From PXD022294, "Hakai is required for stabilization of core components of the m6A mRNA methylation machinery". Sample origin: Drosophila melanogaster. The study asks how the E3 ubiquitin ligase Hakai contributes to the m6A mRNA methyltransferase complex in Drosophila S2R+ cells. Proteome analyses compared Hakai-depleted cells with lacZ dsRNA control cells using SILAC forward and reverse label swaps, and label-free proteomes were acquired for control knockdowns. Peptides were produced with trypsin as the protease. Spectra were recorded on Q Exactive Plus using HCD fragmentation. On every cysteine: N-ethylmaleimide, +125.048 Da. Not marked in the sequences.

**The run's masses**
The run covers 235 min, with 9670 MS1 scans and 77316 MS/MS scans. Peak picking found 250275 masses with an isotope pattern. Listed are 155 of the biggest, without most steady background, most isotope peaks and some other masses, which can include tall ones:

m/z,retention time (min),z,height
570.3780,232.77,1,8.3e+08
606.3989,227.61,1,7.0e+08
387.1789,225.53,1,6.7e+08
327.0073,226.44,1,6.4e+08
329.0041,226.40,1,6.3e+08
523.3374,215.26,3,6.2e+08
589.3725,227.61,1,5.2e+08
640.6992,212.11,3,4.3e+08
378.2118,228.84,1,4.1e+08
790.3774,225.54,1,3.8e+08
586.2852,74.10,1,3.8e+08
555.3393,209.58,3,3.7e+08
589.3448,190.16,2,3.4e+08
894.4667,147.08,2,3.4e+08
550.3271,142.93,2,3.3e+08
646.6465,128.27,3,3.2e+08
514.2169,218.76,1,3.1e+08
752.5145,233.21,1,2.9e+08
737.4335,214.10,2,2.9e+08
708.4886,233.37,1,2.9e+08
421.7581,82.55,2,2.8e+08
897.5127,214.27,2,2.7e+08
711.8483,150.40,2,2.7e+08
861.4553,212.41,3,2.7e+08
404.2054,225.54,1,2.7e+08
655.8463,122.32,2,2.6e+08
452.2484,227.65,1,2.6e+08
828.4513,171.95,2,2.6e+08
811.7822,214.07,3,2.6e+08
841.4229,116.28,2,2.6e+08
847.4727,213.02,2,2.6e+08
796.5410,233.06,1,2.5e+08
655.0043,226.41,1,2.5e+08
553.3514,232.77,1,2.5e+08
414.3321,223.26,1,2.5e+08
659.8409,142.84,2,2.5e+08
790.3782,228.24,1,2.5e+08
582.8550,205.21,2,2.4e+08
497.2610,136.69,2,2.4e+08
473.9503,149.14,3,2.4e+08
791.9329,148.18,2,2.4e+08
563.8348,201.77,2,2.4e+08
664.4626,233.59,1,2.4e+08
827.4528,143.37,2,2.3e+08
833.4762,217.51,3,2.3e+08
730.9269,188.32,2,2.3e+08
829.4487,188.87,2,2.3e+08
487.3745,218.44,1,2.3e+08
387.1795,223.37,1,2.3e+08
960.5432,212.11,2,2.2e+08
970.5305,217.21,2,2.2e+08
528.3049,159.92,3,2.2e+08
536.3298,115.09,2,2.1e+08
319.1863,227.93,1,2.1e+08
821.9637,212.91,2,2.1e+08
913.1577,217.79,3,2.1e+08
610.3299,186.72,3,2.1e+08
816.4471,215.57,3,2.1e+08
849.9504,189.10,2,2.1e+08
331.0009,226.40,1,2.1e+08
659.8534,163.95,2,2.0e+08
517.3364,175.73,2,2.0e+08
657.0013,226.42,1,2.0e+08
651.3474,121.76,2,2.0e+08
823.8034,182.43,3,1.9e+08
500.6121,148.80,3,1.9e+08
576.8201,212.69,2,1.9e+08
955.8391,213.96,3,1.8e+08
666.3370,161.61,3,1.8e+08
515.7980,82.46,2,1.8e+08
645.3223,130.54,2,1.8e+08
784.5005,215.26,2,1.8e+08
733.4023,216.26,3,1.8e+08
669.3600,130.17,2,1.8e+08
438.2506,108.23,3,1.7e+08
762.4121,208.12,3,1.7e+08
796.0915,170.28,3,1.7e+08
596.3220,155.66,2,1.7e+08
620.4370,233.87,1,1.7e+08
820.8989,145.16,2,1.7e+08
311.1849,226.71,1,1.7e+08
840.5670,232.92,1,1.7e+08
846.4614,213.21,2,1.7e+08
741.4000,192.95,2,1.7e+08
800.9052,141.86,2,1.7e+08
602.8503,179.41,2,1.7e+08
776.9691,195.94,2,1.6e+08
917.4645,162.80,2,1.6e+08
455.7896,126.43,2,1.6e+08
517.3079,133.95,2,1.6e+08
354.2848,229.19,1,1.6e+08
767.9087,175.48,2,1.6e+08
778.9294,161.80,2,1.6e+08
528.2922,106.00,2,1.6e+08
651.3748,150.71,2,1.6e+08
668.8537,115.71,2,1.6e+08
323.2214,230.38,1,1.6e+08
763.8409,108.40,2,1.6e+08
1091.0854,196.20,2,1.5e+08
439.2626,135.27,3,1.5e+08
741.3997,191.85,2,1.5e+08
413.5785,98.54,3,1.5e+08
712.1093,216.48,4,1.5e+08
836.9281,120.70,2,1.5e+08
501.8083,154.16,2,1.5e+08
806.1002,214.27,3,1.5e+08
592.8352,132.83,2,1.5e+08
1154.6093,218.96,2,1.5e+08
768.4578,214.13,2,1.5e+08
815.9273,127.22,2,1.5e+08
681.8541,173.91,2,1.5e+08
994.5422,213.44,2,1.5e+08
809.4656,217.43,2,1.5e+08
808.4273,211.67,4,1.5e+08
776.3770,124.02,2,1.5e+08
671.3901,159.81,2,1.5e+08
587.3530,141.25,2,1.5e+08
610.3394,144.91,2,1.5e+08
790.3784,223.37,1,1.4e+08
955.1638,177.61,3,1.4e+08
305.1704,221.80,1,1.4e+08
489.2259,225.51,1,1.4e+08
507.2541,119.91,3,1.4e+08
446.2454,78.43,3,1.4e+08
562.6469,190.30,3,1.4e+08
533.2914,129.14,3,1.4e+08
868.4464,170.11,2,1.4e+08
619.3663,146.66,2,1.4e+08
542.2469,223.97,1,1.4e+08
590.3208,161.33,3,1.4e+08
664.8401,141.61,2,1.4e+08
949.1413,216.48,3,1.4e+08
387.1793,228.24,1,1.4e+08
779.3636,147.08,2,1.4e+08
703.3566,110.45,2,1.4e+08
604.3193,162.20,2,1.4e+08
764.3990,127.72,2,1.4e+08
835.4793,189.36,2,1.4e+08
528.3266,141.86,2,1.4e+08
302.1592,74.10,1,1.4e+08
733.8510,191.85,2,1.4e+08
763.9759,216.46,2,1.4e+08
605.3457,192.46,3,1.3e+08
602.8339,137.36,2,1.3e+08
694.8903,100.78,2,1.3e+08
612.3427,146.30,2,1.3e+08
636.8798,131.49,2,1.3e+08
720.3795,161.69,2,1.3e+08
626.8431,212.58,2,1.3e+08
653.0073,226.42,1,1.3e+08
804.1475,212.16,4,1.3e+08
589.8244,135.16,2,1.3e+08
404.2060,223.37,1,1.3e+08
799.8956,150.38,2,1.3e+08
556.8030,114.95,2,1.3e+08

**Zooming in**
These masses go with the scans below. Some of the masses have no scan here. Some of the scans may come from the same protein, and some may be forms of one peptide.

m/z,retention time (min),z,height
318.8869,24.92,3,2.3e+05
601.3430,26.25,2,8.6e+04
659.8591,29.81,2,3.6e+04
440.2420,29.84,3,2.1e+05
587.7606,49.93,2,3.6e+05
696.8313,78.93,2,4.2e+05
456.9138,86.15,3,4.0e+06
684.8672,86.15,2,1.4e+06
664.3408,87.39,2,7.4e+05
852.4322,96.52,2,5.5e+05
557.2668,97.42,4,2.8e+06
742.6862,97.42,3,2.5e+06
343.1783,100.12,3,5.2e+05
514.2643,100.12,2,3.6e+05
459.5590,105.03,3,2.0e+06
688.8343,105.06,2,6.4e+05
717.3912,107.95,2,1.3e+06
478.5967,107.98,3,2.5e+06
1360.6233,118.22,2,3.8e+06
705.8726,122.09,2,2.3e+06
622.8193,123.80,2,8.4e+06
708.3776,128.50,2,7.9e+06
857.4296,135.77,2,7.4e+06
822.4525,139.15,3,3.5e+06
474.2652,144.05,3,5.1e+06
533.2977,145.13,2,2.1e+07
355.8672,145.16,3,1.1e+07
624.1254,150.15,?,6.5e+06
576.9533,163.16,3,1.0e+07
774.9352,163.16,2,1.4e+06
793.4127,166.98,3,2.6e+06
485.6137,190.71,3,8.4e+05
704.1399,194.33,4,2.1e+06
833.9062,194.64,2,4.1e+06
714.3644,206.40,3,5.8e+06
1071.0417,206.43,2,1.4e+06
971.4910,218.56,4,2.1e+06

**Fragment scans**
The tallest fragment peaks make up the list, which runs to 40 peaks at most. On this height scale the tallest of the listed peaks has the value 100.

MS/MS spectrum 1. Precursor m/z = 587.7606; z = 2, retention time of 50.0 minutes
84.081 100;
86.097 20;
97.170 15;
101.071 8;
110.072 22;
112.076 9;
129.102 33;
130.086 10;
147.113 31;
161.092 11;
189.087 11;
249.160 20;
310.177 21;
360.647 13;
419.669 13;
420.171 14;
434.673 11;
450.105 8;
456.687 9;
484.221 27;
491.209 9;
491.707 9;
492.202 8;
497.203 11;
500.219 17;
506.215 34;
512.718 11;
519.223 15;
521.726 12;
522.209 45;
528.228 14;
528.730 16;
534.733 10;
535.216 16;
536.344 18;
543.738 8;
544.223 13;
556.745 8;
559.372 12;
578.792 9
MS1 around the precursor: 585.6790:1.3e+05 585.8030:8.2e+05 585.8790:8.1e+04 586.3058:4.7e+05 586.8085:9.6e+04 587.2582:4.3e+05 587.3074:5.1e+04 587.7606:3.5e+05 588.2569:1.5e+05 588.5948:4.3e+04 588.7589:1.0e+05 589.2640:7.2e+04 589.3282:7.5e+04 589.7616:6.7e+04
Suggested sequence: none found

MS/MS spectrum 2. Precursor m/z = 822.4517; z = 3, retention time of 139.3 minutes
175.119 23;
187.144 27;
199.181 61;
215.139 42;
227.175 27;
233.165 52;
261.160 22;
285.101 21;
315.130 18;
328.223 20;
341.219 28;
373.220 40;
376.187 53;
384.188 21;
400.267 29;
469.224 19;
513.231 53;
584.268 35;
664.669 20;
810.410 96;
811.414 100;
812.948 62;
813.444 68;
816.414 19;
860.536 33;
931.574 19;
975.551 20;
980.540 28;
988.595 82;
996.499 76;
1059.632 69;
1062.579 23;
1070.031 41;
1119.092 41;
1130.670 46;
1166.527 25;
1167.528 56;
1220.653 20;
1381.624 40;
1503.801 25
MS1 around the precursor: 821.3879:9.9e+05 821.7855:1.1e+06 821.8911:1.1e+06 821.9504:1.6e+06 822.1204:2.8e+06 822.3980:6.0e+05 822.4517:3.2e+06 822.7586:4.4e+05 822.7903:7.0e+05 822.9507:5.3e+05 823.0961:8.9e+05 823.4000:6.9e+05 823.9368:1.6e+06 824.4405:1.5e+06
Suggested sequence: unknown

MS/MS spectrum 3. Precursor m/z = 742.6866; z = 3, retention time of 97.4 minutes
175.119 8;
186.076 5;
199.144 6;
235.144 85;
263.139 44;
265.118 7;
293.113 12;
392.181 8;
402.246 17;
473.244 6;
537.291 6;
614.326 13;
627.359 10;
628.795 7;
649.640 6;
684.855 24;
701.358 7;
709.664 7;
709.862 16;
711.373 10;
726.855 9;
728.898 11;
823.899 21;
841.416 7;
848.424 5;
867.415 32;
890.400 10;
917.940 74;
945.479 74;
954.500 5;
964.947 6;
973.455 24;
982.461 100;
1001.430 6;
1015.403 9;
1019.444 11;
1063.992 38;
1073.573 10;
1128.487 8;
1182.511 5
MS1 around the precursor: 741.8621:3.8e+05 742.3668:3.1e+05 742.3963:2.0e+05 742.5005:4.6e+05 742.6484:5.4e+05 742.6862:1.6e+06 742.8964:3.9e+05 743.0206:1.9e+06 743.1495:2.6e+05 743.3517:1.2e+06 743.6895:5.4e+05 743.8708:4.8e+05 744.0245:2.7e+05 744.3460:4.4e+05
Suggested sequence: VYETSYDTGHKPFSPDLNR
Assignment confidence: 0.99
Matched peaks: 982.461 [y17^2], 235.144 [a2], 945.479 [y8], 917.940 [y16^2], 263.139 [b2], 1063.992 [y18^2], 867.415 [y15^2], 973.455 [y17-18^2], 684.855 [y12^2], 823.899 [y14^2], 402.246 [y3], 614.326 [y5], 293.113 [internal YE], 1073.573 [y9], 392.181 [b3], 175.119 [y1], 265.118 [internal YE-28], 709.664 [y18^3], 701.358 [y6], 537.291 [y9^2], 473.244 [y8^2], 848.424 [y7]

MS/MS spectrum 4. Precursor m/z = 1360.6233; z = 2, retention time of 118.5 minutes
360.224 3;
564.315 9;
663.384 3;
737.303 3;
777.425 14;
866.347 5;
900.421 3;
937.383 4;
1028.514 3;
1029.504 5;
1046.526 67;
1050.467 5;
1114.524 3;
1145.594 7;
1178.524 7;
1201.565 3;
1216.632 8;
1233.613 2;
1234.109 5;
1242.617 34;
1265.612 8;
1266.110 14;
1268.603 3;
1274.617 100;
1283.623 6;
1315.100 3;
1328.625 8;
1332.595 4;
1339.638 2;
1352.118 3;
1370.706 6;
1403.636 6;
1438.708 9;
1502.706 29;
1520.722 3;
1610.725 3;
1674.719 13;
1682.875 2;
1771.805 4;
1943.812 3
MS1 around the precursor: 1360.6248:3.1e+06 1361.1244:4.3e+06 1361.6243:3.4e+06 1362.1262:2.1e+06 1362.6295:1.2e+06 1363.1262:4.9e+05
Suggested sequence: not identified

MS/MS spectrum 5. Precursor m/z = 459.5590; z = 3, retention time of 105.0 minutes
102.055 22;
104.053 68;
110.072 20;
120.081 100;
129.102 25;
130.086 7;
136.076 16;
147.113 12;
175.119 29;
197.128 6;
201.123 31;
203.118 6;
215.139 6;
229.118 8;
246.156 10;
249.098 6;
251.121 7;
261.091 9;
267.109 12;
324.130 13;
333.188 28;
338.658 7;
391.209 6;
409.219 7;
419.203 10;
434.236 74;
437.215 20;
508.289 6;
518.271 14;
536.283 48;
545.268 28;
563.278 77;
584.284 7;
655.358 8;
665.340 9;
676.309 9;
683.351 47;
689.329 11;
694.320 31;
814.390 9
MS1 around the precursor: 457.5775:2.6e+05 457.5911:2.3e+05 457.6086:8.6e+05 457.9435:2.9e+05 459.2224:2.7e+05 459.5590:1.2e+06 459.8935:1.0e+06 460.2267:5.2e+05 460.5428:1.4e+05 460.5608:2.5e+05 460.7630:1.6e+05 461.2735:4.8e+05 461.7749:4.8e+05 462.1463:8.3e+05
Suggested sequence: EHGLVFMETSAR
Assignment confidence: 0.99
Matched peaks: 120.081 [Imm-F], 563.278 [y5], 434.236 [y4], 104.053 [Imm-M], 536.283 [b5], 683.351 [b6], 694.320 [y6], 175.119 [y1], 545.268 [y5-18], 333.188 [y3], 102.055 [a1], 437.215 [b4], 110.072 [Imm-H], 518.271 [b5-18], 324.130 [b3], 267.109 [b2], 419.203 [b4-18], 246.156 [y2], 261.091 [internal ME], 676.309 [y6-18], 814.390 [b7], 665.340 [b6-18], 655.358 [a6], 409.219 [a4], 338.658 [y6-18^2], 249.098 [b2-18], 508.289 [a5]

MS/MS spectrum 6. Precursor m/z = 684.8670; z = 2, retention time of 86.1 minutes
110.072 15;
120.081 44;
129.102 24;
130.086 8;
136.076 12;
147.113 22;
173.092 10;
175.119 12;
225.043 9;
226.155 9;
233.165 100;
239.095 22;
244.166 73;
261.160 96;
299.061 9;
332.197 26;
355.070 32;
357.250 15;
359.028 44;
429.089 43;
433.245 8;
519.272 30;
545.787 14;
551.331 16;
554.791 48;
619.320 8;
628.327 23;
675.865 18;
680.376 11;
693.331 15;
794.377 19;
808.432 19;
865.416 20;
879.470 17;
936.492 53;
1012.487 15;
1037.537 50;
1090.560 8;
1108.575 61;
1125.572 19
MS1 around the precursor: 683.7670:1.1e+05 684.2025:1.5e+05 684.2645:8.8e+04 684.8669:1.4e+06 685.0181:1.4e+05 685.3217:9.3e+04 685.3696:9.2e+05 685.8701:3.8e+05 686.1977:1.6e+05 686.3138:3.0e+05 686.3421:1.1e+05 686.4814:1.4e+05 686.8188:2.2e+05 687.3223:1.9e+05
Suggested sequence: LFATGAQEGHLPK
Assignment confidence: 0.99
Matched peaks: 233.165 [a2], 261.160 [b2], 244.166 [y2], 1108.575 [y11], 936.492 [y9], 1037.537 [y10], 554.791 [y11^2], 120.081 [Imm-F], 519.272 [y10^2], 332.197 [b3], 129.102 [y1-18], 628.327 [y12^2], 147.113 [y1], 1125.572 [b11], 808.432 [y7], 675.865 [precursor-18^2], 879.470 [y8], 551.331 [y5], 1012.487 [b10], 110.072 [Imm-H], 357.250 [y3], 545.787 [y11-18^2], 680.376 [y6], 173.092 [internal AT], 226.155 [y2-18], 1090.560 [y11-18], 130.086 [y1-17], 619.320 [y12-18^2], 433.245 [b4]

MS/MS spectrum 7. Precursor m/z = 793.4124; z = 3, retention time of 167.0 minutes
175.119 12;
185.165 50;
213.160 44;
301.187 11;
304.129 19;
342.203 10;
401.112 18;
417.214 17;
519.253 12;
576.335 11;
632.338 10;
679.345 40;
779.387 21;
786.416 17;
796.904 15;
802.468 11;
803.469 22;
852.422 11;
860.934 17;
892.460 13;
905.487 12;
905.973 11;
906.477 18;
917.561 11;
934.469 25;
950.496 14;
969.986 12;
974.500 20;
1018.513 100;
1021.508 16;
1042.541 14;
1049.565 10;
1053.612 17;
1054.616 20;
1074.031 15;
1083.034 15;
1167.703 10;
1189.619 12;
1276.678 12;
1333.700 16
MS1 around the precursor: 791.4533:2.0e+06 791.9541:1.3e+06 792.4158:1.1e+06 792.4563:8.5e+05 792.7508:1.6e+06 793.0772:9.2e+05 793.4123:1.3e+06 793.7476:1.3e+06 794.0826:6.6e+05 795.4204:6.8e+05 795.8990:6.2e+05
Suggested sequence: VLEPAFQNSQEINKFISQER picked at isotope +1
Assignment confidence: 0.90
Matched peaks: 1018.513 [y17^2], 185.165 [a2], 213.160 [b2], 679.345 [y17^3], 934.469 [y15^2], 860.934 [y14^2], 1083.034 [y18^2], 1074.031 [y18-18^2], 796.904 [y13^2], 175.119 [y1], 969.986 [y16^2], 519.253 [y4], 852.422 [y14-17^2], 342.203 [b3], 632.338 [y5]

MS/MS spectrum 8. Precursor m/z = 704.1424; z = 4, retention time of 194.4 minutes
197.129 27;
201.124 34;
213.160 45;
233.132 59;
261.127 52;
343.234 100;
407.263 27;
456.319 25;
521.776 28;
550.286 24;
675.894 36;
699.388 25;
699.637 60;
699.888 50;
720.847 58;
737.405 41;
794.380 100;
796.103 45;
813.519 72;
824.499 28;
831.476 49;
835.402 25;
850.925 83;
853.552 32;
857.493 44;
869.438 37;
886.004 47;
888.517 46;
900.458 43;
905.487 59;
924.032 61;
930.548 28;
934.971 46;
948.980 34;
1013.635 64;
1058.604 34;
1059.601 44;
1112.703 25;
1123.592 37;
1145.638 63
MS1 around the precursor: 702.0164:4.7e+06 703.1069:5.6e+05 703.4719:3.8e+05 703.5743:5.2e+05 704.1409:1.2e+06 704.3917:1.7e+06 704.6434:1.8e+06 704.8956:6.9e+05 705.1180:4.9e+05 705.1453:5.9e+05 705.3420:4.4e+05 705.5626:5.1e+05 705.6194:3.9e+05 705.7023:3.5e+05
Suggested sequence: GTGLVHTAPAHGPEDFLVSLTQKIPVK picked at isotope +1
Assignment confidence: 0.90
Matched peaks: 343.234 [y3], 794.380 [b16^2], 850.925 [b17^2], 813.519 [y7], 1013.635 [y9], 699.637 [precursor-17^4], 905.487 [b10], 720.847 [b15^2], 699.888 [precursor-17^4+i], 886.004 [y16^2], 934.971 [b19-18^2], 213.160 [internal LV], 857.493 [y15^2], 900.458 [b18^2], 201.124 [internal SL], 521.776 [b11^2], 407.263 [y7^2], 197.129 [internal PV], 699.388 [precursor-18^4], 456.319 [y4], 1112.703 [y10], 550.286 [b12^2]

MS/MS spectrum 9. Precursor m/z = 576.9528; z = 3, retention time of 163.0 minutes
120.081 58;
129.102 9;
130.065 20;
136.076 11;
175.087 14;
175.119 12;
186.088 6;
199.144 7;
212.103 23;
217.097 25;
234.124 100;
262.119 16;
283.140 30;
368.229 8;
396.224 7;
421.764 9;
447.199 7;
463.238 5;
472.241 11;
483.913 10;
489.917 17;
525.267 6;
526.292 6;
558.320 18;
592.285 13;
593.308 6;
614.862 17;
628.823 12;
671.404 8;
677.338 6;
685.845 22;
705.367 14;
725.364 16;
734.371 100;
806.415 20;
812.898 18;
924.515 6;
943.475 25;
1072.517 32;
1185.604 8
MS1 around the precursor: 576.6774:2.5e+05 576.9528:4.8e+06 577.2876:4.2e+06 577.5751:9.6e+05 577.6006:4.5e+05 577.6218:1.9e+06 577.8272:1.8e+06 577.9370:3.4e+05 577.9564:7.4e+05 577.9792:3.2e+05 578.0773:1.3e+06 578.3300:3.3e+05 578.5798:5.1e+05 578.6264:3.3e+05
Suggested sequence: unassigned

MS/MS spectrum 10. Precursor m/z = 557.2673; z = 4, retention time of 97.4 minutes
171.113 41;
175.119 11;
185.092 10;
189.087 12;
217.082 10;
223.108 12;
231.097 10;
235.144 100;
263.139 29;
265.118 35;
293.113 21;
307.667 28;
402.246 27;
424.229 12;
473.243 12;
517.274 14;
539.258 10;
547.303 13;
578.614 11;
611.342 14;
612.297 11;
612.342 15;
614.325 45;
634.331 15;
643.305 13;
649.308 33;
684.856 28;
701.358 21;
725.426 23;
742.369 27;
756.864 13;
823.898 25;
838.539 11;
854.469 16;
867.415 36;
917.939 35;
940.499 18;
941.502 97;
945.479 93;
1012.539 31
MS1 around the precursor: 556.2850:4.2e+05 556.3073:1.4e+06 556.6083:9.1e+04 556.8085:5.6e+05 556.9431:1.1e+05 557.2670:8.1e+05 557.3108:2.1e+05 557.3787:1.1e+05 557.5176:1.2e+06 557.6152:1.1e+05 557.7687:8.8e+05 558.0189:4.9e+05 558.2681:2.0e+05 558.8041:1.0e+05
The same neutral mass as scan 3, at another charge and at about the same time. Shared peaks include that scan's y5, y6, y8, y8^2, y12^2, y14^2, y15^2 and y16^2.
Suggested sequence: VYETSYDTGHKPFSPDLNR
Assignment confidence: 0.99
Matched peaks: 235.144 [a2], 945.479 [y8], 614.325 [y5], 867.415 [y15^2], 917.939 [y16^2], 265.118 [internal YE-28], 263.139 [b2], 307.667 [y5^2], 684.856 [y12^2], 402.246 [y3], 742.369 [y13^2], 823.898 [y14^2], 701.358 [y6], 293.113 [internal YE], 634.331 [y11^2], 517.274 [y4], 189.087 [internal TS], 424.229 [internal TGHK], 473.243 [y8^2], 175.119 [y1], 578.614 [y15^3], 612.297 [y16^3], 217.082 [internal DT], 231.097 [internal ET], 185.092 [internal SP]

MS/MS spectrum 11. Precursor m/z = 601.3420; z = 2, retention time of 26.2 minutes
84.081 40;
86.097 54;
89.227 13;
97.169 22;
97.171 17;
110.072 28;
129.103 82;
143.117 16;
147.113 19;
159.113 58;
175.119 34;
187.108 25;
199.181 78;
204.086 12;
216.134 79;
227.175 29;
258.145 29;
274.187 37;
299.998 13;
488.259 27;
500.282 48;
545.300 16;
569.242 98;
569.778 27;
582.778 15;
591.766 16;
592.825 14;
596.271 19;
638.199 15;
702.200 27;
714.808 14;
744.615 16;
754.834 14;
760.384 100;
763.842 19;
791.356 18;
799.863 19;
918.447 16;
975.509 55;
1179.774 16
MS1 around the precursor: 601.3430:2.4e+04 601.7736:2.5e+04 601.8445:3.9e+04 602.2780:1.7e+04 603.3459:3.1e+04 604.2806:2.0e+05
Suggested sequence: no confident match

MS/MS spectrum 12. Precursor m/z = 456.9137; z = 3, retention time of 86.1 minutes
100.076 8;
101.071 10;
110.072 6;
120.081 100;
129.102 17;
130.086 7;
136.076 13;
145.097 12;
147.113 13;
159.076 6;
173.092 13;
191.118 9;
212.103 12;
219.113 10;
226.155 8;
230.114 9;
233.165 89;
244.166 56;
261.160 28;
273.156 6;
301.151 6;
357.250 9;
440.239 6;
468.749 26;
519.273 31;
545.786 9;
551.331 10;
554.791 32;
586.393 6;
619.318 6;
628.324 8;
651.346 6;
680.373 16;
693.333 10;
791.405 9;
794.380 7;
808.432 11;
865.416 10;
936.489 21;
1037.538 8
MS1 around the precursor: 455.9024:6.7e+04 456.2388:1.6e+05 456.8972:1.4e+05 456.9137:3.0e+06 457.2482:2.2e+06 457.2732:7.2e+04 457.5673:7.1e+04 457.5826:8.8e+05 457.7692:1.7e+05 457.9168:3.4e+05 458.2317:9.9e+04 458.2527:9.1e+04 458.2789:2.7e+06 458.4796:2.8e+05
The same neutral mass as scan 6, in a different charge state and at about the same time. Recurring here: scan 6's y5, y6, y7, y9, y10, y10^2, y11^2 and y12^2.
Suggested sequence: LFATGAQEGHLPK
Assignment confidence: 0.99
Matched peaks: 120.081 [Imm-F], 233.165 [a2], 244.166 [y2], 554.791 [y11^2], 519.273 [y10^2], 261.160 [b2], 468.749 [y9^2], 936.489 [y9], 129.102 [y1-18], 680.373 [y6], 173.092 [internal AT], 147.113 [y1], 145.097 [internal AT-28], 212.103 [internal ATG-18], 808.432 [y7], 101.071 [Imm-Q], 219.113 [internal FA], 551.331 [y5], 545.786 [y11-18^2], 191.118 [internal FA-28], 357.250 [y3], 791.405 [y7-17], 230.114 [internal ATG], 628.324 [y12^2], 1037.538 [y10], 226.155 [y2-18], 130.086 [y1-17], 440.239 [y8^2], 110.072 [Imm-H], 619.318 [y12-18^2], 159.076 [internal TG], 301.151 [internal ATGA]

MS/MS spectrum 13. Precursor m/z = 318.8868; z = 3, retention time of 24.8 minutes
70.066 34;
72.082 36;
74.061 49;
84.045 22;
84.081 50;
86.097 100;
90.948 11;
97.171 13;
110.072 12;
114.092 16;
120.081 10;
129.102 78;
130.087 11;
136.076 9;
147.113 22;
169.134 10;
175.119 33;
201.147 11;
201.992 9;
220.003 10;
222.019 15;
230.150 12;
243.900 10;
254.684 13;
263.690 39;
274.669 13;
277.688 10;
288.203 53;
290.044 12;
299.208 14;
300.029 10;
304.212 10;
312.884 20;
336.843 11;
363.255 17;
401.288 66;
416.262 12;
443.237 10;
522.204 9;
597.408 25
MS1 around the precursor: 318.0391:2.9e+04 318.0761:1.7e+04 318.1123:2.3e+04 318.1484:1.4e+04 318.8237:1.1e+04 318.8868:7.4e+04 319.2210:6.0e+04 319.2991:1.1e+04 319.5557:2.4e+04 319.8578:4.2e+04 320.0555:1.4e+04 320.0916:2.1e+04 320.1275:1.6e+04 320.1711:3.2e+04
Suggested sequence: TKKPVIIR
Assignment confidence: 0.99
Matched peaks: 86.097 [Imm-L/I], 401.288 [y3], 288.203 [y2], 84.081 [Imm-K-17], 74.061 [a1], 72.082 [Imm-V], 70.066 [Imm-P], 175.119 [y1], 597.408 [y5], 312.884 [precursor-18^3], 363.255 [y6^2], 299.208 [y5^2], 230.150 [b2], 201.147 [y3^2], 277.688 [b5^2]

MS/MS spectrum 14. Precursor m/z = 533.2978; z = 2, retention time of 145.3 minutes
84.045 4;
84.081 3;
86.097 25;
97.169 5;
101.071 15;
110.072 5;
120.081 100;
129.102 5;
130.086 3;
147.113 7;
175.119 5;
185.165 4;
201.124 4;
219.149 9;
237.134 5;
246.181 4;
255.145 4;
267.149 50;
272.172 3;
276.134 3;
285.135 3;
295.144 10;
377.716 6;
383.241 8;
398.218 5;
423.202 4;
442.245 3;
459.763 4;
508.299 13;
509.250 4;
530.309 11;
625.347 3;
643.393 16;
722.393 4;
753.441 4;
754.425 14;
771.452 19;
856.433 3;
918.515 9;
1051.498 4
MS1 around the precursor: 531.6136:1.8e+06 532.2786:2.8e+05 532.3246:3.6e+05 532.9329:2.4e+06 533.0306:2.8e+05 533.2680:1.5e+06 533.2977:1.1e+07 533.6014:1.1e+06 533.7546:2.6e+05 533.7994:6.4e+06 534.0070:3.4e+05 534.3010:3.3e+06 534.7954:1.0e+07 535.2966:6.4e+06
Suggested sequence: FFQLFHVK
Assignment confidence: 0.99
Matched peaks: 120.081 [Imm-F], 267.149 [a2], 86.097 [Imm-L/I], 771.452 [y6], 643.393 [y5], 101.071 [Imm-Q], 754.425 [y6-17], 530.309 [y4], 295.144 [b2], 918.515 [y7], 383.241 [y3], 147.113 [y1], 377.716 [y6-17^2], 237.134 [internal HV], 129.102 [y1-18], 110.072 [Imm-H], 398.218 [internal LFH], 246.181 [y2], 459.763 [y7^2], 84.045 [Imm-Q-17], 423.202 [b3], 276.134 [internal FQ], 285.135 [internal FH], 130.086 [y1-17], 84.081 [Imm-K-17]

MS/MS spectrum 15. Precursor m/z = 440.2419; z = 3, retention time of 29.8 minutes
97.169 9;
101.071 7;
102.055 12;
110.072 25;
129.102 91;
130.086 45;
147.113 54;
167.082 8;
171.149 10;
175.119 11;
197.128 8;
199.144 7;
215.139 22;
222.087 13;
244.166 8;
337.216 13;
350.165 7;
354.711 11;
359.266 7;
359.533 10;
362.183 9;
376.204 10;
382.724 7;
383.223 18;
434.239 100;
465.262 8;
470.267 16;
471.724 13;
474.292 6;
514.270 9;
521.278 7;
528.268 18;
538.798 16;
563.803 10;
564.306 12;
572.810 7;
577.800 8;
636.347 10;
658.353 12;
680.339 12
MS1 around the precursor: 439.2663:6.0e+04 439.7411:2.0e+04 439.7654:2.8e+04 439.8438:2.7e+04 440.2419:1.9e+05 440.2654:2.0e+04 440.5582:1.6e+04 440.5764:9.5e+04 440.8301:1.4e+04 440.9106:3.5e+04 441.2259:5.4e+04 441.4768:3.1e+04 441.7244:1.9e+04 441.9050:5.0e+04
Suggested sequence: ELHHEAKDLVK
Assignment confidence: 0.99
Matched peaks: 434.239 [precursor-18^3], 129.102 [y1-18], 147.113 [y1], 130.086 [y1-17], 110.072 [Imm-H], 215.139 [a2], 528.268 [b9-18^2], 470.267 [y8^2], 538.798 [y9^2], 471.724 [b8-18^2], 337.216 [y6^2], 102.055 [a1], 359.533 [y9^3], 362.183 [b3-18], 577.800 [b10-18^2], 350.165 [b6-18^2], 359.266 [y3], 474.292 [y4]

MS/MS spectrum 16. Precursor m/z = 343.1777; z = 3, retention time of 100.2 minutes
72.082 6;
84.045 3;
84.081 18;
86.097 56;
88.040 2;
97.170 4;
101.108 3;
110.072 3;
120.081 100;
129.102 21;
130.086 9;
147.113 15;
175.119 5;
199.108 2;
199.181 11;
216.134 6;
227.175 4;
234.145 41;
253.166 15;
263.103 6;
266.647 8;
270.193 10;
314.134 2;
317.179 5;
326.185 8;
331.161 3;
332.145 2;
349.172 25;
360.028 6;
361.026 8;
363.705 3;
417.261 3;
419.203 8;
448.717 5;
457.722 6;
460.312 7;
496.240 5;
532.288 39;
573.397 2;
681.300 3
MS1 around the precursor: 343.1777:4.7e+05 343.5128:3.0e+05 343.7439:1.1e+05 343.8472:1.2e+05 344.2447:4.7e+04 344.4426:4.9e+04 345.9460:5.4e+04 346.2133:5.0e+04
Suggested sequence: DFRFLDSK
Assignment confidence: 0.90
Matched peaks: 120.081 [Imm-F], 86.097 [Imm-L/I], 234.145 [y2], 532.288 [internal RFLD], 349.172 [y3], 129.102 [y1-18], 84.081 [Imm-K-17], 147.113 [y1], 130.086 [y1-17], 419.203 [b3], 216.134 [y2-18], 263.103 [b2], 331.161 [y3-18], 101.108 [Imm-K], 417.261 [internal RFL], 332.145 [y3-17], 88.040 [a1]

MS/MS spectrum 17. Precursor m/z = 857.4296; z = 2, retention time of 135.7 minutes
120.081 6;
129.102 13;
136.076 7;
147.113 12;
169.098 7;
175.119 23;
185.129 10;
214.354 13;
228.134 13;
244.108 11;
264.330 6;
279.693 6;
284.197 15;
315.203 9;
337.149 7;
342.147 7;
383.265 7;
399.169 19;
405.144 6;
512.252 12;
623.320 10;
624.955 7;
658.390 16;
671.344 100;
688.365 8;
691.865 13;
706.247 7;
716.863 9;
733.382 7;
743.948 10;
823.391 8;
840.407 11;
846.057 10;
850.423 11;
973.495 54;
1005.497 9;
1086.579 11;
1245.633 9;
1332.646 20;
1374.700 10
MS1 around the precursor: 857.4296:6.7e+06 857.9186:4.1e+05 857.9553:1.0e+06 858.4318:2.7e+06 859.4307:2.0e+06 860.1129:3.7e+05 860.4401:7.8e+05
Suggested sequence: unidentified

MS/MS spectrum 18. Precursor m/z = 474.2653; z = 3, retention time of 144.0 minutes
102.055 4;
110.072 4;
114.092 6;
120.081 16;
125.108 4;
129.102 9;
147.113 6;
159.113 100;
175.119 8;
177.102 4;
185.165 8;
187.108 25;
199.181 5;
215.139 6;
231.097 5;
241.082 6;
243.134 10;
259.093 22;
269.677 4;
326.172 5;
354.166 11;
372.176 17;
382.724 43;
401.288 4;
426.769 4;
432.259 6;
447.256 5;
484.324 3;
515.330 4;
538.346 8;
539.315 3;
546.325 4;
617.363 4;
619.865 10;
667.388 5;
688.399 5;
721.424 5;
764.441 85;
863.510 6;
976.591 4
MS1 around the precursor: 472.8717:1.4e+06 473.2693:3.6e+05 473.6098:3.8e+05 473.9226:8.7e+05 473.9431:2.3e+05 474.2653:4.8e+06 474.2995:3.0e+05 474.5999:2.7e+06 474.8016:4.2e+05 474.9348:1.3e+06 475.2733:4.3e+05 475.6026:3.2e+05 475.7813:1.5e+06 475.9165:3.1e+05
Suggested sequence: SVEELVPEHLLR
Assignment confidence: 0.99
Matched peaks: 159.113 [a2], 764.441 [y6], 382.724 [y6^2], 187.108 [b2], 259.093 [internal EE], 372.176 [internal EEL], 354.166 [internal EEL-18], 243.134 [internal EL], 538.346 [y4], 175.119 [y1], 863.510 [y7], 432.259 [y7^2], 215.139 [internal EL-28], 241.082 [internal EE-18], 231.097 [internal EE-28], 326.172 [internal VPE], 667.388 [y5], 102.055 [Imm-E], 976.591 [y8], 110.072 [Imm-H], 269.677 [y4^2], 401.288 [y3]

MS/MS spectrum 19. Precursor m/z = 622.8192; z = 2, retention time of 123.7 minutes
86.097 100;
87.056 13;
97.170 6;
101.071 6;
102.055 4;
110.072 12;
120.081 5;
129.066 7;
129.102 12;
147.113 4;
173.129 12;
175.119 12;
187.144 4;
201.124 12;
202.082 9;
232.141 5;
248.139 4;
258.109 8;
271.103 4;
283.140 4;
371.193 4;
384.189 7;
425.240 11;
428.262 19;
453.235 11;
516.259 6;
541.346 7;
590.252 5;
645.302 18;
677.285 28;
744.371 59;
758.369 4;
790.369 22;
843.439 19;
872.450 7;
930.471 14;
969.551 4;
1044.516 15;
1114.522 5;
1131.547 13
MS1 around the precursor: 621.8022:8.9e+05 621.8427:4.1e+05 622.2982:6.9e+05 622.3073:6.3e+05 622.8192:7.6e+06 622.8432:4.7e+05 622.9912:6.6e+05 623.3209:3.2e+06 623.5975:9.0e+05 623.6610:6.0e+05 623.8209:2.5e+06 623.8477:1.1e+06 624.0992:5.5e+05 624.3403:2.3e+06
Suggested sequence: LSNSVVEICR
Assignment confidence: 0.99
Matched peaks: 86.097 [Imm-L/I], 744.371 [y5], 843.439 [y6], 645.302 [y4], 1044.516 [y8], 930.471 [y7], 87.056 [Imm-N], 1131.547 [y9], 201.124 [b2], 175.119 [y1], 173.129 [a2], 202.082 [internal SN], 384.189 [b4-18], 516.259 [y3], 1114.522 [y9-17], 102.055 [Imm-E]

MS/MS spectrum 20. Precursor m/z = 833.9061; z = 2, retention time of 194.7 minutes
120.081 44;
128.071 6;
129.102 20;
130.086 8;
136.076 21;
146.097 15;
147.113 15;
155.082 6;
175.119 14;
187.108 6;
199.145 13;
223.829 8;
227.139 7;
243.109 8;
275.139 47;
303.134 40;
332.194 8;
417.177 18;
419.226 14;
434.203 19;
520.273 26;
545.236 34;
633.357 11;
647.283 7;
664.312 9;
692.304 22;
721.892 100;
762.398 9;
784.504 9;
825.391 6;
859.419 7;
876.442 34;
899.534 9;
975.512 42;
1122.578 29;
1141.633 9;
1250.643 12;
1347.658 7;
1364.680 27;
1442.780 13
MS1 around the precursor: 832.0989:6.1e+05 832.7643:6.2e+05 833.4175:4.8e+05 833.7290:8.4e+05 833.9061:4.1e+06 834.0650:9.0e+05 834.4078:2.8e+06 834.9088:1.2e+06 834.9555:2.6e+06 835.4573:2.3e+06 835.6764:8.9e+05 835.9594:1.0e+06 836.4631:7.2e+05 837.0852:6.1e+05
Suggested sequence: no confident match

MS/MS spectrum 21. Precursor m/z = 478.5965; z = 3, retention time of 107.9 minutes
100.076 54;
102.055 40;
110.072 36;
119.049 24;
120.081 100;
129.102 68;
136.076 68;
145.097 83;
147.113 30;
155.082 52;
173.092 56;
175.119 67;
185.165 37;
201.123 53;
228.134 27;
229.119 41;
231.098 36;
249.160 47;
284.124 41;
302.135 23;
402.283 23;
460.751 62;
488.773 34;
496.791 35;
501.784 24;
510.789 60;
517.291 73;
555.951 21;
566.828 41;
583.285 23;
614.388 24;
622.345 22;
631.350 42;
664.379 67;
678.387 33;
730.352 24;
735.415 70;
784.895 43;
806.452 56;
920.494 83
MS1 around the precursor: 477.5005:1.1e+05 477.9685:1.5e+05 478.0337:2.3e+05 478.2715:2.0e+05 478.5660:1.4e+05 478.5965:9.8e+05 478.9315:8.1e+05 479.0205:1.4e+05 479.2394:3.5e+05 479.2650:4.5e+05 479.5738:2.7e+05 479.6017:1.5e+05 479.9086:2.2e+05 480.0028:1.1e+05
Suggested sequence: ATEVINAAFDVKR
Assignment confidence: 0.99
Matched peaks: 120.081 [Imm-F], 145.097 [a2], 920.494 [y8], 517.291 [y9^2], 735.415 [y6], 175.119 [y1], 664.379 [y5], 460.751 [y8^2], 173.092 [b2], 806.452 [y7], 201.123 [internal EV-28], 155.082 [b2-18], 631.350 [y11^2], 566.828 [y10^2], 284.124 [b3-18], 229.119 [internal EV], 102.055 [Imm-E], 231.098 [internal TE], 228.134 [internal IN], 402.283 [y3], 302.135 [b3], 622.345 [y11-18^2]

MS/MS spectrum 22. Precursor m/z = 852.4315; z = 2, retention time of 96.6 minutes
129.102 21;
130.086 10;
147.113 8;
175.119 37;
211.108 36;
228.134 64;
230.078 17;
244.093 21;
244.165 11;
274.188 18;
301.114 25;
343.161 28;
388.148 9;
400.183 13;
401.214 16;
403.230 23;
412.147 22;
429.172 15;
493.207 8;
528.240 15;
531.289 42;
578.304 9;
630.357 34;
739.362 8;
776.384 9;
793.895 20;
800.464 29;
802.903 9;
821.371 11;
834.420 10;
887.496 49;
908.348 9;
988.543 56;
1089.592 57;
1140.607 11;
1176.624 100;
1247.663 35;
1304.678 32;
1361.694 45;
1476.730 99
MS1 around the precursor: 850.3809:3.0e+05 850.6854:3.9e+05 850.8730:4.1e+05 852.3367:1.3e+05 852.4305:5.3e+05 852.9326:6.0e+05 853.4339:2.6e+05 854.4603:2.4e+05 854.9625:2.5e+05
Suggested sequence: VQDGGASTTSGLVQEVR
Assignment confidence: 0.99
Matched peaks: 1176.624 [y11], 1476.730 [y15], 228.134 [b2], 1089.592 [y10], 988.543 [y9], 887.496 [y8], 1361.694 [y14], 531.289 [y4], 175.119 [y1], 211.108 [b2-17], 1247.663 [y12], 630.357 [y5], 1304.678 [y13], 800.464 [y7], 343.161 [b3], 301.114 [internal QDG], 403.230 [y3], 244.093 [internal QD], 793.895 [y16-18^2], 274.188 [y2], 230.078 [internal DGG], 528.240 [b6], 400.183 [b4], 802.903 [y16^2]

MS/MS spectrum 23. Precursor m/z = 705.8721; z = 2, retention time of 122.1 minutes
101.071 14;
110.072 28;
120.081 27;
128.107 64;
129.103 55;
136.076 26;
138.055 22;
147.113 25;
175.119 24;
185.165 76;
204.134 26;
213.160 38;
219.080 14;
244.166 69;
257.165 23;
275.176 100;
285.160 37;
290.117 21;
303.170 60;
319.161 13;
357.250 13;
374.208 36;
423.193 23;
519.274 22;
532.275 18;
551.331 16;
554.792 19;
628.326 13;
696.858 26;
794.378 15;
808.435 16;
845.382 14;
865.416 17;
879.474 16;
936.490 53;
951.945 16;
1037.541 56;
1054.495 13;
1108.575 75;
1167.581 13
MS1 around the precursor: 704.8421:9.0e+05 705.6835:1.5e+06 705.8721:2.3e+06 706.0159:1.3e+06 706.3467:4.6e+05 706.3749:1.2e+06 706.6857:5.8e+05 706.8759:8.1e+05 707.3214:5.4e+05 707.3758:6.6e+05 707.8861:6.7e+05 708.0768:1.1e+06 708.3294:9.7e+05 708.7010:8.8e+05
Against scan 6, the neutral mass is about 42.01 Da heavier. Shared peaks include that scan's y7, y8, y9, y10, y10^2, y11, y11^2 and y12^2. Moved by the same mass: that scan's b2 to 303.170, b3 to 374.208, b10 to 1054.495, b11 to 1167.581.
Suggested sequence: (ac)-LFATGAQEGHLPK
Assignment confidence: 0.80
Matched peaks: 275.176 [a2], 1108.575 [y11], 244.166 [y2], 128.107 [a1], 303.170 [b2], 1037.541 [y10], 129.103 [y1-18], 936.490 [y9], 285.160 [b2-18], 374.208 [b3], 110.072 [Imm-H], 120.081 [Imm-F], 147.113 [y1], 519.274 [y10^2], 554.792 [y11^2], 532.275 [b5], 879.474 [y8], 808.435 [y7], 551.331 [y5], 101.071 [Imm-Q], 1054.495 [b10], 628.326 [y12^2], 1167.581 [b11], 357.250 [y3]

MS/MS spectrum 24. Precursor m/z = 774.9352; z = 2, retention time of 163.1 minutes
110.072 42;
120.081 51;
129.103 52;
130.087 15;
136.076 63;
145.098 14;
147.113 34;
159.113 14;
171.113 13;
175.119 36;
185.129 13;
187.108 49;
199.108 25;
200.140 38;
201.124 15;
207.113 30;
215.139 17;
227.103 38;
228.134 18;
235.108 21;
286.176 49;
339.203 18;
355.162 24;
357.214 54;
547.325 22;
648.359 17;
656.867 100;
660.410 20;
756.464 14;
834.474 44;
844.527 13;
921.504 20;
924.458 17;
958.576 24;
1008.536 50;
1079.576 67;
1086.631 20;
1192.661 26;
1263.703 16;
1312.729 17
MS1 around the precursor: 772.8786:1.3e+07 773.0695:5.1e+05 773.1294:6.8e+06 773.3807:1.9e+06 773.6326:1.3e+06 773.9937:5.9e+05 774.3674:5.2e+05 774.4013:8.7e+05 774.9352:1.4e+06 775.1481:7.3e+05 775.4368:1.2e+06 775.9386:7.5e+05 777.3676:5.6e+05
Suggested sequence: SVVAIASSPFGLTTAK
Assignment confidence: 0.99
Matched peaks: 1079.576 [y11], 357.214 [b4], 129.103 [y1-18], 120.081 [Imm-F], 1008.536 [y10], 286.176 [b3], 187.108 [b2], 834.474 [y8], 200.140 [y2-18], 147.113 [y1], 1192.661 [y12], 921.504 [y9], 339.203 [b4-18], 215.139 [internal LT], 1263.703 [y13], 201.124 [y2-17], 130.087 [y1-17], 159.113 [a2], 171.113 [internal VA], 185.129 [internal AI]

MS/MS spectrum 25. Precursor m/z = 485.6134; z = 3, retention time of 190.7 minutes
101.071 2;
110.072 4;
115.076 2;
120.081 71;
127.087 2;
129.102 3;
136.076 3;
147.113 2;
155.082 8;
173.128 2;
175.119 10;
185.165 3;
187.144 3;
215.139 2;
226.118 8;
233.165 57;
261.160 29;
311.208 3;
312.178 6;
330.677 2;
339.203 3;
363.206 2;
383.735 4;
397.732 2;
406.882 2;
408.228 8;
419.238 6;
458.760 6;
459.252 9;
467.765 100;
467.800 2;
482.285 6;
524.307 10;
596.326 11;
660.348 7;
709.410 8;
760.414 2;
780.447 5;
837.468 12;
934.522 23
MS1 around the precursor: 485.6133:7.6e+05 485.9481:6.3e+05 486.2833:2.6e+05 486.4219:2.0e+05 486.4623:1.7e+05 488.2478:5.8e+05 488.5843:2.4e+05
Suggested sequence: FLFLPGALNGLHR
Assignment confidence: 0.99
Matched peaks: 467.765 [y9^2], 120.081 [Imm-F], 233.165 [a2], 261.160 [b2], 934.522 [y9], 837.468 [y8], 596.326 [y5], 175.119 [y1], 524.307 [y10^2], 459.252 [y9-17^2], 226.118 [internal PGA], 408.228 [b3], 155.082 [internal PG], 709.410 [y6], 482.285 [y4], 419.238 [y8^2], 312.178 [y2], 780.447 [y7], 110.072 [Imm-H], 339.203 [internal LPGA], 127.087 [internal PG-28]

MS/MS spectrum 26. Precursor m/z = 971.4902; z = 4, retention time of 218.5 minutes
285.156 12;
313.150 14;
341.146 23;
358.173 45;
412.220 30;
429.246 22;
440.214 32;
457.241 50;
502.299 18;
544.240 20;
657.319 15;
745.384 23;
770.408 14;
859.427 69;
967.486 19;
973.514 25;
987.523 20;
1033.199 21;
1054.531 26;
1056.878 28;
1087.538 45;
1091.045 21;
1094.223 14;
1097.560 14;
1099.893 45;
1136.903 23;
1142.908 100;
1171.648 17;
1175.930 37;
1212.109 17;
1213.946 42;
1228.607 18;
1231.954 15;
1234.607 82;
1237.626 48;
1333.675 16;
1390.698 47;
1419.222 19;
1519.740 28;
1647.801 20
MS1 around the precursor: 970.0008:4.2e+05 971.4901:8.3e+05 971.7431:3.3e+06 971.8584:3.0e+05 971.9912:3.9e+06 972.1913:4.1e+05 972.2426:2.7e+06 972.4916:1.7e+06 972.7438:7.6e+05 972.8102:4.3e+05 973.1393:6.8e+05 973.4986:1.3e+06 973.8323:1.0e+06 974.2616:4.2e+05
Suggested sequence: TAANVEEAFINTAKEIYEKIQEGVFDINNEANGIK
Assignment confidence: 0.99
Matched peaks: 1142.908 [y30^3], 1234.607 [y11], 859.427 [y8], 457.241 [b5], 1237.626 [y33^3], 1390.698 [y13], 358.173 [b4], 1087.538 [y10], 1099.893 [y29^3], 1213.946 [y32^3], 1175.930 [y31^3], 440.214 [b5-17], 1519.740 [y14], 1056.878 [y28^3], 341.146 [b4-17], 745.384 [y7], 429.246 [a5], 1033.199 [y27^3], 1091.045 [y19^2], 1647.801 [y15], 1419.222 [y25^2], 502.299 [y5], 1212.109 [y21^2], 1333.675 [y12], 285.156 [internal ANV]

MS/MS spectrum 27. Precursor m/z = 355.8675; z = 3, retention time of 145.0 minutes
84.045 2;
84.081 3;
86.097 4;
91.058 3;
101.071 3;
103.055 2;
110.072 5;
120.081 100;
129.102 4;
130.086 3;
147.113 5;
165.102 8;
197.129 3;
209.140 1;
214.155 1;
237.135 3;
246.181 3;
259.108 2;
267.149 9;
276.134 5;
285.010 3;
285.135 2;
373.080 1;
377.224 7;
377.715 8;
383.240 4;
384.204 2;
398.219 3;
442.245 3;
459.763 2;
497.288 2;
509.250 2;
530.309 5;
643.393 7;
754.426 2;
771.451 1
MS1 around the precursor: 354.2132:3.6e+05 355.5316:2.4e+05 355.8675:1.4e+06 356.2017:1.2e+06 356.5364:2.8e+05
Same neutral mass as scan 14, in a different charge state and at about the same time. The peaks in common include that scan's y1, y2, y3, y4, y5, y6 and y7^2.
Suggested sequence: FFQLFHVK
Assignment confidence: 0.99
Matched peaks: 120.081 [Imm-F], 267.149 [a2], 377.715 [y6-17^2], 643.393 [y5], 276.134 [internal FQ], 530.309 [y4], 147.113 [y1], 110.072 [Imm-H], 383.240 [y3], 86.097 [Imm-L/I], 129.102 [y1-18], 246.181 [y2], 237.135 [internal HV], 130.086 [y1-17], 398.219 [internal LFH], 84.081 [Imm-K-17], 101.071 [Imm-Q], 285.135 [internal FH], 459.763 [y7^2], 754.426 [y6-17], 497.288 [internal LFHV], 384.204 [internal FHV], 84.045 [Imm-Q-17], 771.451 [y6], 209.140 [internal HV-28]

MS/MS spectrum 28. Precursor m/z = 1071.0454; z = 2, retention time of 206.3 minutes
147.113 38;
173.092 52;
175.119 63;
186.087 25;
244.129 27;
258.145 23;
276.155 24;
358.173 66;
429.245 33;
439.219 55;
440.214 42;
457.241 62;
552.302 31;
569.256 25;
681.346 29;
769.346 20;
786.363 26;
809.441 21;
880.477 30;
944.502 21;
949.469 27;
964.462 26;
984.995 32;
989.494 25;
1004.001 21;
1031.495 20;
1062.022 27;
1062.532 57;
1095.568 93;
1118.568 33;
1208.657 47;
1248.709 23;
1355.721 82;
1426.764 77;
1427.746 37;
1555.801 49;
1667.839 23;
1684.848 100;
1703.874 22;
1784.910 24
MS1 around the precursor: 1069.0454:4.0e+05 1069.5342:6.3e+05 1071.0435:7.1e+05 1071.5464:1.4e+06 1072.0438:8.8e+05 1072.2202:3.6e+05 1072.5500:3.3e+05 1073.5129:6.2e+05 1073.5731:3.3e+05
Suggested sequence: TAANVEEAFINTAKEIYEK
Assignment confidence: 0.99
Matched peaks: 1684.848 [y14], 1095.568 [y9], 1355.721 [y11], 1426.764 [y12], 358.173 [b4], 457.241 [b5], 1062.532 [precursor-17^2], 439.219 [y3], 173.092 [b2], 1555.801 [y13], 1208.657 [y10], 440.214 [b5-17], 147.113 [y1], 429.245 [a5], 984.995 [y17^2], 552.302 [y4], 880.477 [y7], 681.346 [y5], 244.129 [b3], 786.363 [b8], 569.256 [b6-17], 186.087 [internal AN], 276.155 [y2], 258.145 [y2-18], 809.441 [y6]

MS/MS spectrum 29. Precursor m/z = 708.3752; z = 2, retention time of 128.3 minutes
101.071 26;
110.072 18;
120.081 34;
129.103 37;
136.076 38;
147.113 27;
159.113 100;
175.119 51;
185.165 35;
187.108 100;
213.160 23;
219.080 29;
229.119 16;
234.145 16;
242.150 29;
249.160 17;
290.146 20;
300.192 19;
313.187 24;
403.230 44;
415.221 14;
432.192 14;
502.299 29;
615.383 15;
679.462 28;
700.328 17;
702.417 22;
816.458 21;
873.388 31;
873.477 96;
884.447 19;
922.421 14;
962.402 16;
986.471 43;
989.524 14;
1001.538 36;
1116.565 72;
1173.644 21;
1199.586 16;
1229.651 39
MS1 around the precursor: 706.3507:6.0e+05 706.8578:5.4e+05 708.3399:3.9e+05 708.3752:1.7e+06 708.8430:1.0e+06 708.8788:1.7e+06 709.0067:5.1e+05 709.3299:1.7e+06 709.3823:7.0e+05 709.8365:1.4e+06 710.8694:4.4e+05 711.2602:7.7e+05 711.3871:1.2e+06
Suggested sequence: SVLDQGNSLVLDR
Assignment confidence: 0.99
Matched peaks: 159.113 [a2], 187.108 [b2], 873.477 [y8], 1116.565 [y10], 175.119 [y1], 403.230 [y3], 1229.651 [y11], 1001.538 [y9], 185.165 [internal VL-28], 502.299 [y4], 101.071 [Imm-Q], 213.160 [internal VL], 702.417 [y6], 816.458 [y7], 290.146 [y2], 300.192 [b3], 229.119 [internal LD], 615.383 [y5], 415.221 [b4]
Likely co-fragmented peptide: M(ox)ANVLADCNGLR, 2+, precursor 709.33. Ions: 219.080 [b2], 432.192 [b4], 873.388 [y7], 986.471 [y8], 1199.586 [y10]

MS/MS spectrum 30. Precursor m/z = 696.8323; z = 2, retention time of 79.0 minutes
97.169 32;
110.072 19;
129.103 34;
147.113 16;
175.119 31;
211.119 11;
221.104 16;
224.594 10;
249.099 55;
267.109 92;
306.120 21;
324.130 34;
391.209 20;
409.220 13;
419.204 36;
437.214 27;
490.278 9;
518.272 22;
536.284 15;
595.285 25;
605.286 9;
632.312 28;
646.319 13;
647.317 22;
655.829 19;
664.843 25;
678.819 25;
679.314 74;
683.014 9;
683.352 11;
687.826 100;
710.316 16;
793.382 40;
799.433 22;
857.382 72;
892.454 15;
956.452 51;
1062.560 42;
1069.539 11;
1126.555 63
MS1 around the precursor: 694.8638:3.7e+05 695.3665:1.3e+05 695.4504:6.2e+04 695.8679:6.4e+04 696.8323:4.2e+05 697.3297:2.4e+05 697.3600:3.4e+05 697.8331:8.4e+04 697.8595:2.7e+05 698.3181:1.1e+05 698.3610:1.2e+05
Relative to scan 5, this peptide measures about 15.99 Da heavier. Shared peaks include scan 5's b2, b3, b4, b5, b6 and y1. Shifted by that mass: scan 5's y6 to 710.316.
Suggested sequence: EHGLVFM(ox)ETSAR
Assignment confidence: 0.99
Matched peaks: 687.826 [precursor-18^2], 267.109 [b2], 857.382 [y7], 1126.555 [y10], 249.099 [b2-18], 956.452 [y8], 1062.560 [y10-64], 793.382 [y7-64], 419.204 [b4-18], 324.130 [b3], 175.119 [y1], 632.312 [y11^2], 437.214 [b4], 518.272 [b5-18], 306.120 [b3-18], 110.072 [Imm-H], 710.316 [y6], 536.284 [b5], 892.454 [y8-64], 646.319 [y6-64], 409.220 [a4], 1069.539 [y9], 683.352 [b6]

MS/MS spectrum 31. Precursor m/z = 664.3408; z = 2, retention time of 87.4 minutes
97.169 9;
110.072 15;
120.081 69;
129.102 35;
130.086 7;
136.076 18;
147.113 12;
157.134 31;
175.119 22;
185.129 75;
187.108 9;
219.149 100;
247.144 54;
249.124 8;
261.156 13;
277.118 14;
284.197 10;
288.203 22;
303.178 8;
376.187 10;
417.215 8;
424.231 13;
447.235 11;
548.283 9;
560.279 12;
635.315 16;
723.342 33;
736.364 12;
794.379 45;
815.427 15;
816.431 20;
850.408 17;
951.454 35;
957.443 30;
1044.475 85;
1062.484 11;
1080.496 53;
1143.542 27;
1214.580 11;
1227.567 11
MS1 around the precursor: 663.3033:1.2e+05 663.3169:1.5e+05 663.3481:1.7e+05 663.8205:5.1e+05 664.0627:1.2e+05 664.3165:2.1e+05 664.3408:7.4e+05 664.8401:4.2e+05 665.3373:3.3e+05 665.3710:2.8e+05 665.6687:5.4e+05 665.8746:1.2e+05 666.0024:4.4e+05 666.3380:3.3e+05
Suggested sequence: IAVSYAYQEQR
Assignment confidence: 0.90
Matched peaks: 1044.475 [y8], 185.129 [b2], 794.379 [y6], 723.342 [y5], 157.134 [a2], 957.443 [y7], 1143.542 [y9], 175.119 [y1], 136.076 [Imm-Y], 560.279 [y4], 1214.580 [y10], 284.197 [b3], 187.108 [internal VS], 303.178 [y2]

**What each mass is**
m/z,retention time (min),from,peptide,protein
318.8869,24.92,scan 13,TKKPVIIR,isoleucine--tRNA ligase (C4XVL0)
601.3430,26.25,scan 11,not assigned,-
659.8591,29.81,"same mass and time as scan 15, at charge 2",ELHHEAKDLVK,isoleucine--tRNA ligase (C4XVL0)
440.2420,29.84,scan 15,ELHHEAKDLVK,isoleucine--tRNA ligase (C4XVL0)
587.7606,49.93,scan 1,not assigned,-
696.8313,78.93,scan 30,EHGLVFM(ox)ETSAR,Rab2
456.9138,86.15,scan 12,LFATGAQEGHLPK,JhI-21
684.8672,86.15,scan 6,LFATGAQEGHLPK,JhI-21
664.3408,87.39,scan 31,IAVSYAYQEQR,isoleucine--tRNA ligase (C4XVL0)
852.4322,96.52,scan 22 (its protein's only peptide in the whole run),VQDGGASTTSGLVQEVR,xit (rests on one peptide)
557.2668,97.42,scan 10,VYETSYDTGHKPFSPDLNR,RE05480p (Q7YU26)
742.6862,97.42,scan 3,VYETSYDTGHKPFSPDLNR,RE05480p (Q7YU26)
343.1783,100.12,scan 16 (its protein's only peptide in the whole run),DFRFLDSK,thoc6 (rests on one peptide)
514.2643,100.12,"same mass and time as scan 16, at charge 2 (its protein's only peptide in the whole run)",DFRFLDSK,thoc6 (rests on one peptide)
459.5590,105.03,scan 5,EHGLVFMETSAR,Rab2
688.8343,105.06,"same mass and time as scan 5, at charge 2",EHGLVFMETSAR,Rab2
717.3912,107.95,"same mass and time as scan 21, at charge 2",ATEVINAAFDVKR,isoleucine--tRNA ligase (C4XVL0)
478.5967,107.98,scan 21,ATEVINAAFDVKR,isoleucine--tRNA ligase (C4XVL0)
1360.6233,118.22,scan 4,not assigned,-
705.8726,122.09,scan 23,(ac)-LFATGAQEGHLPK (uncertain),"JhI-21, if the peptide is right"
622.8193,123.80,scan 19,LSNSVVEICR,JhI-21
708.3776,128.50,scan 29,SVLDQGNSLVLDR,isoleucine--tRNA ligase (C4XVL0)
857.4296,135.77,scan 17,not assigned,-
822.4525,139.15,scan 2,not assigned,-
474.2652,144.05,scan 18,SVEELVPEHLLR,isoleucine--tRNA ligase (C4XVL0)
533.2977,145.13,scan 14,FFQLFHVK,JhI-21
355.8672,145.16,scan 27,FFQLFHVK,JhI-21
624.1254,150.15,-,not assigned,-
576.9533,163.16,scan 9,not assigned,-
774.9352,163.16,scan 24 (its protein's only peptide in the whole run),SVVAIASSPFGLTTAK,LD18192p (B3DNL8) (rests on one peptide)
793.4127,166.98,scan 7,VLEPAFQNSQEINKFISQER picked at isotope +1,-
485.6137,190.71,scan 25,FLFLPGALNGLHR,RE05480p (Q7YU26)
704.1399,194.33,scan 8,GTGLVHTAPAHGPEDFLVSLTQKIPVK picked at isotope +1,isoleucine--tRNA ligase (C4XVL0)
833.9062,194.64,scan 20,not assigned,-
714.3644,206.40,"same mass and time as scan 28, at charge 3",TAANVEEAFINTAKEIYEK,Rab2
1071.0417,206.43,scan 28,TAANVEEAFINTAKEIYEK,Rab2
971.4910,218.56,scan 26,TAANVEEAFINTAKEIYEKIQEGVFDINNEANGIK,Rab2

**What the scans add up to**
- Scans 3, 10 and 25: 2 peptides of RE05480p (CG13795, Q7YU26). These scans cover residues 2-20 and 253-265 of its 594 residues.
- Scans 5, 26, 28 and 30: 3 peptides of Ras-related protein Rab-2 (Rab2, O18333). These scans cover residues 140-186 of its 213 residues.
- Scans 6, 12, 14, 19 and 27: 3 peptides of Amino acid transporter protein JHI-21 (JhI-21, Q9VKC2). These scans cover residues 337-357 and 476-485 of its 500 residues. Scan 23 may belong here too.
- Scans 8, 13, 15, 18, 21, 29 and 31: 7 peptides of isoleucine--tRNA ligase (CG5414-RA, C4XVL0). These scans cover residues 66-76, 356-382, 403-415, 436-443, 541-563 and 832-844 of its 946 residues.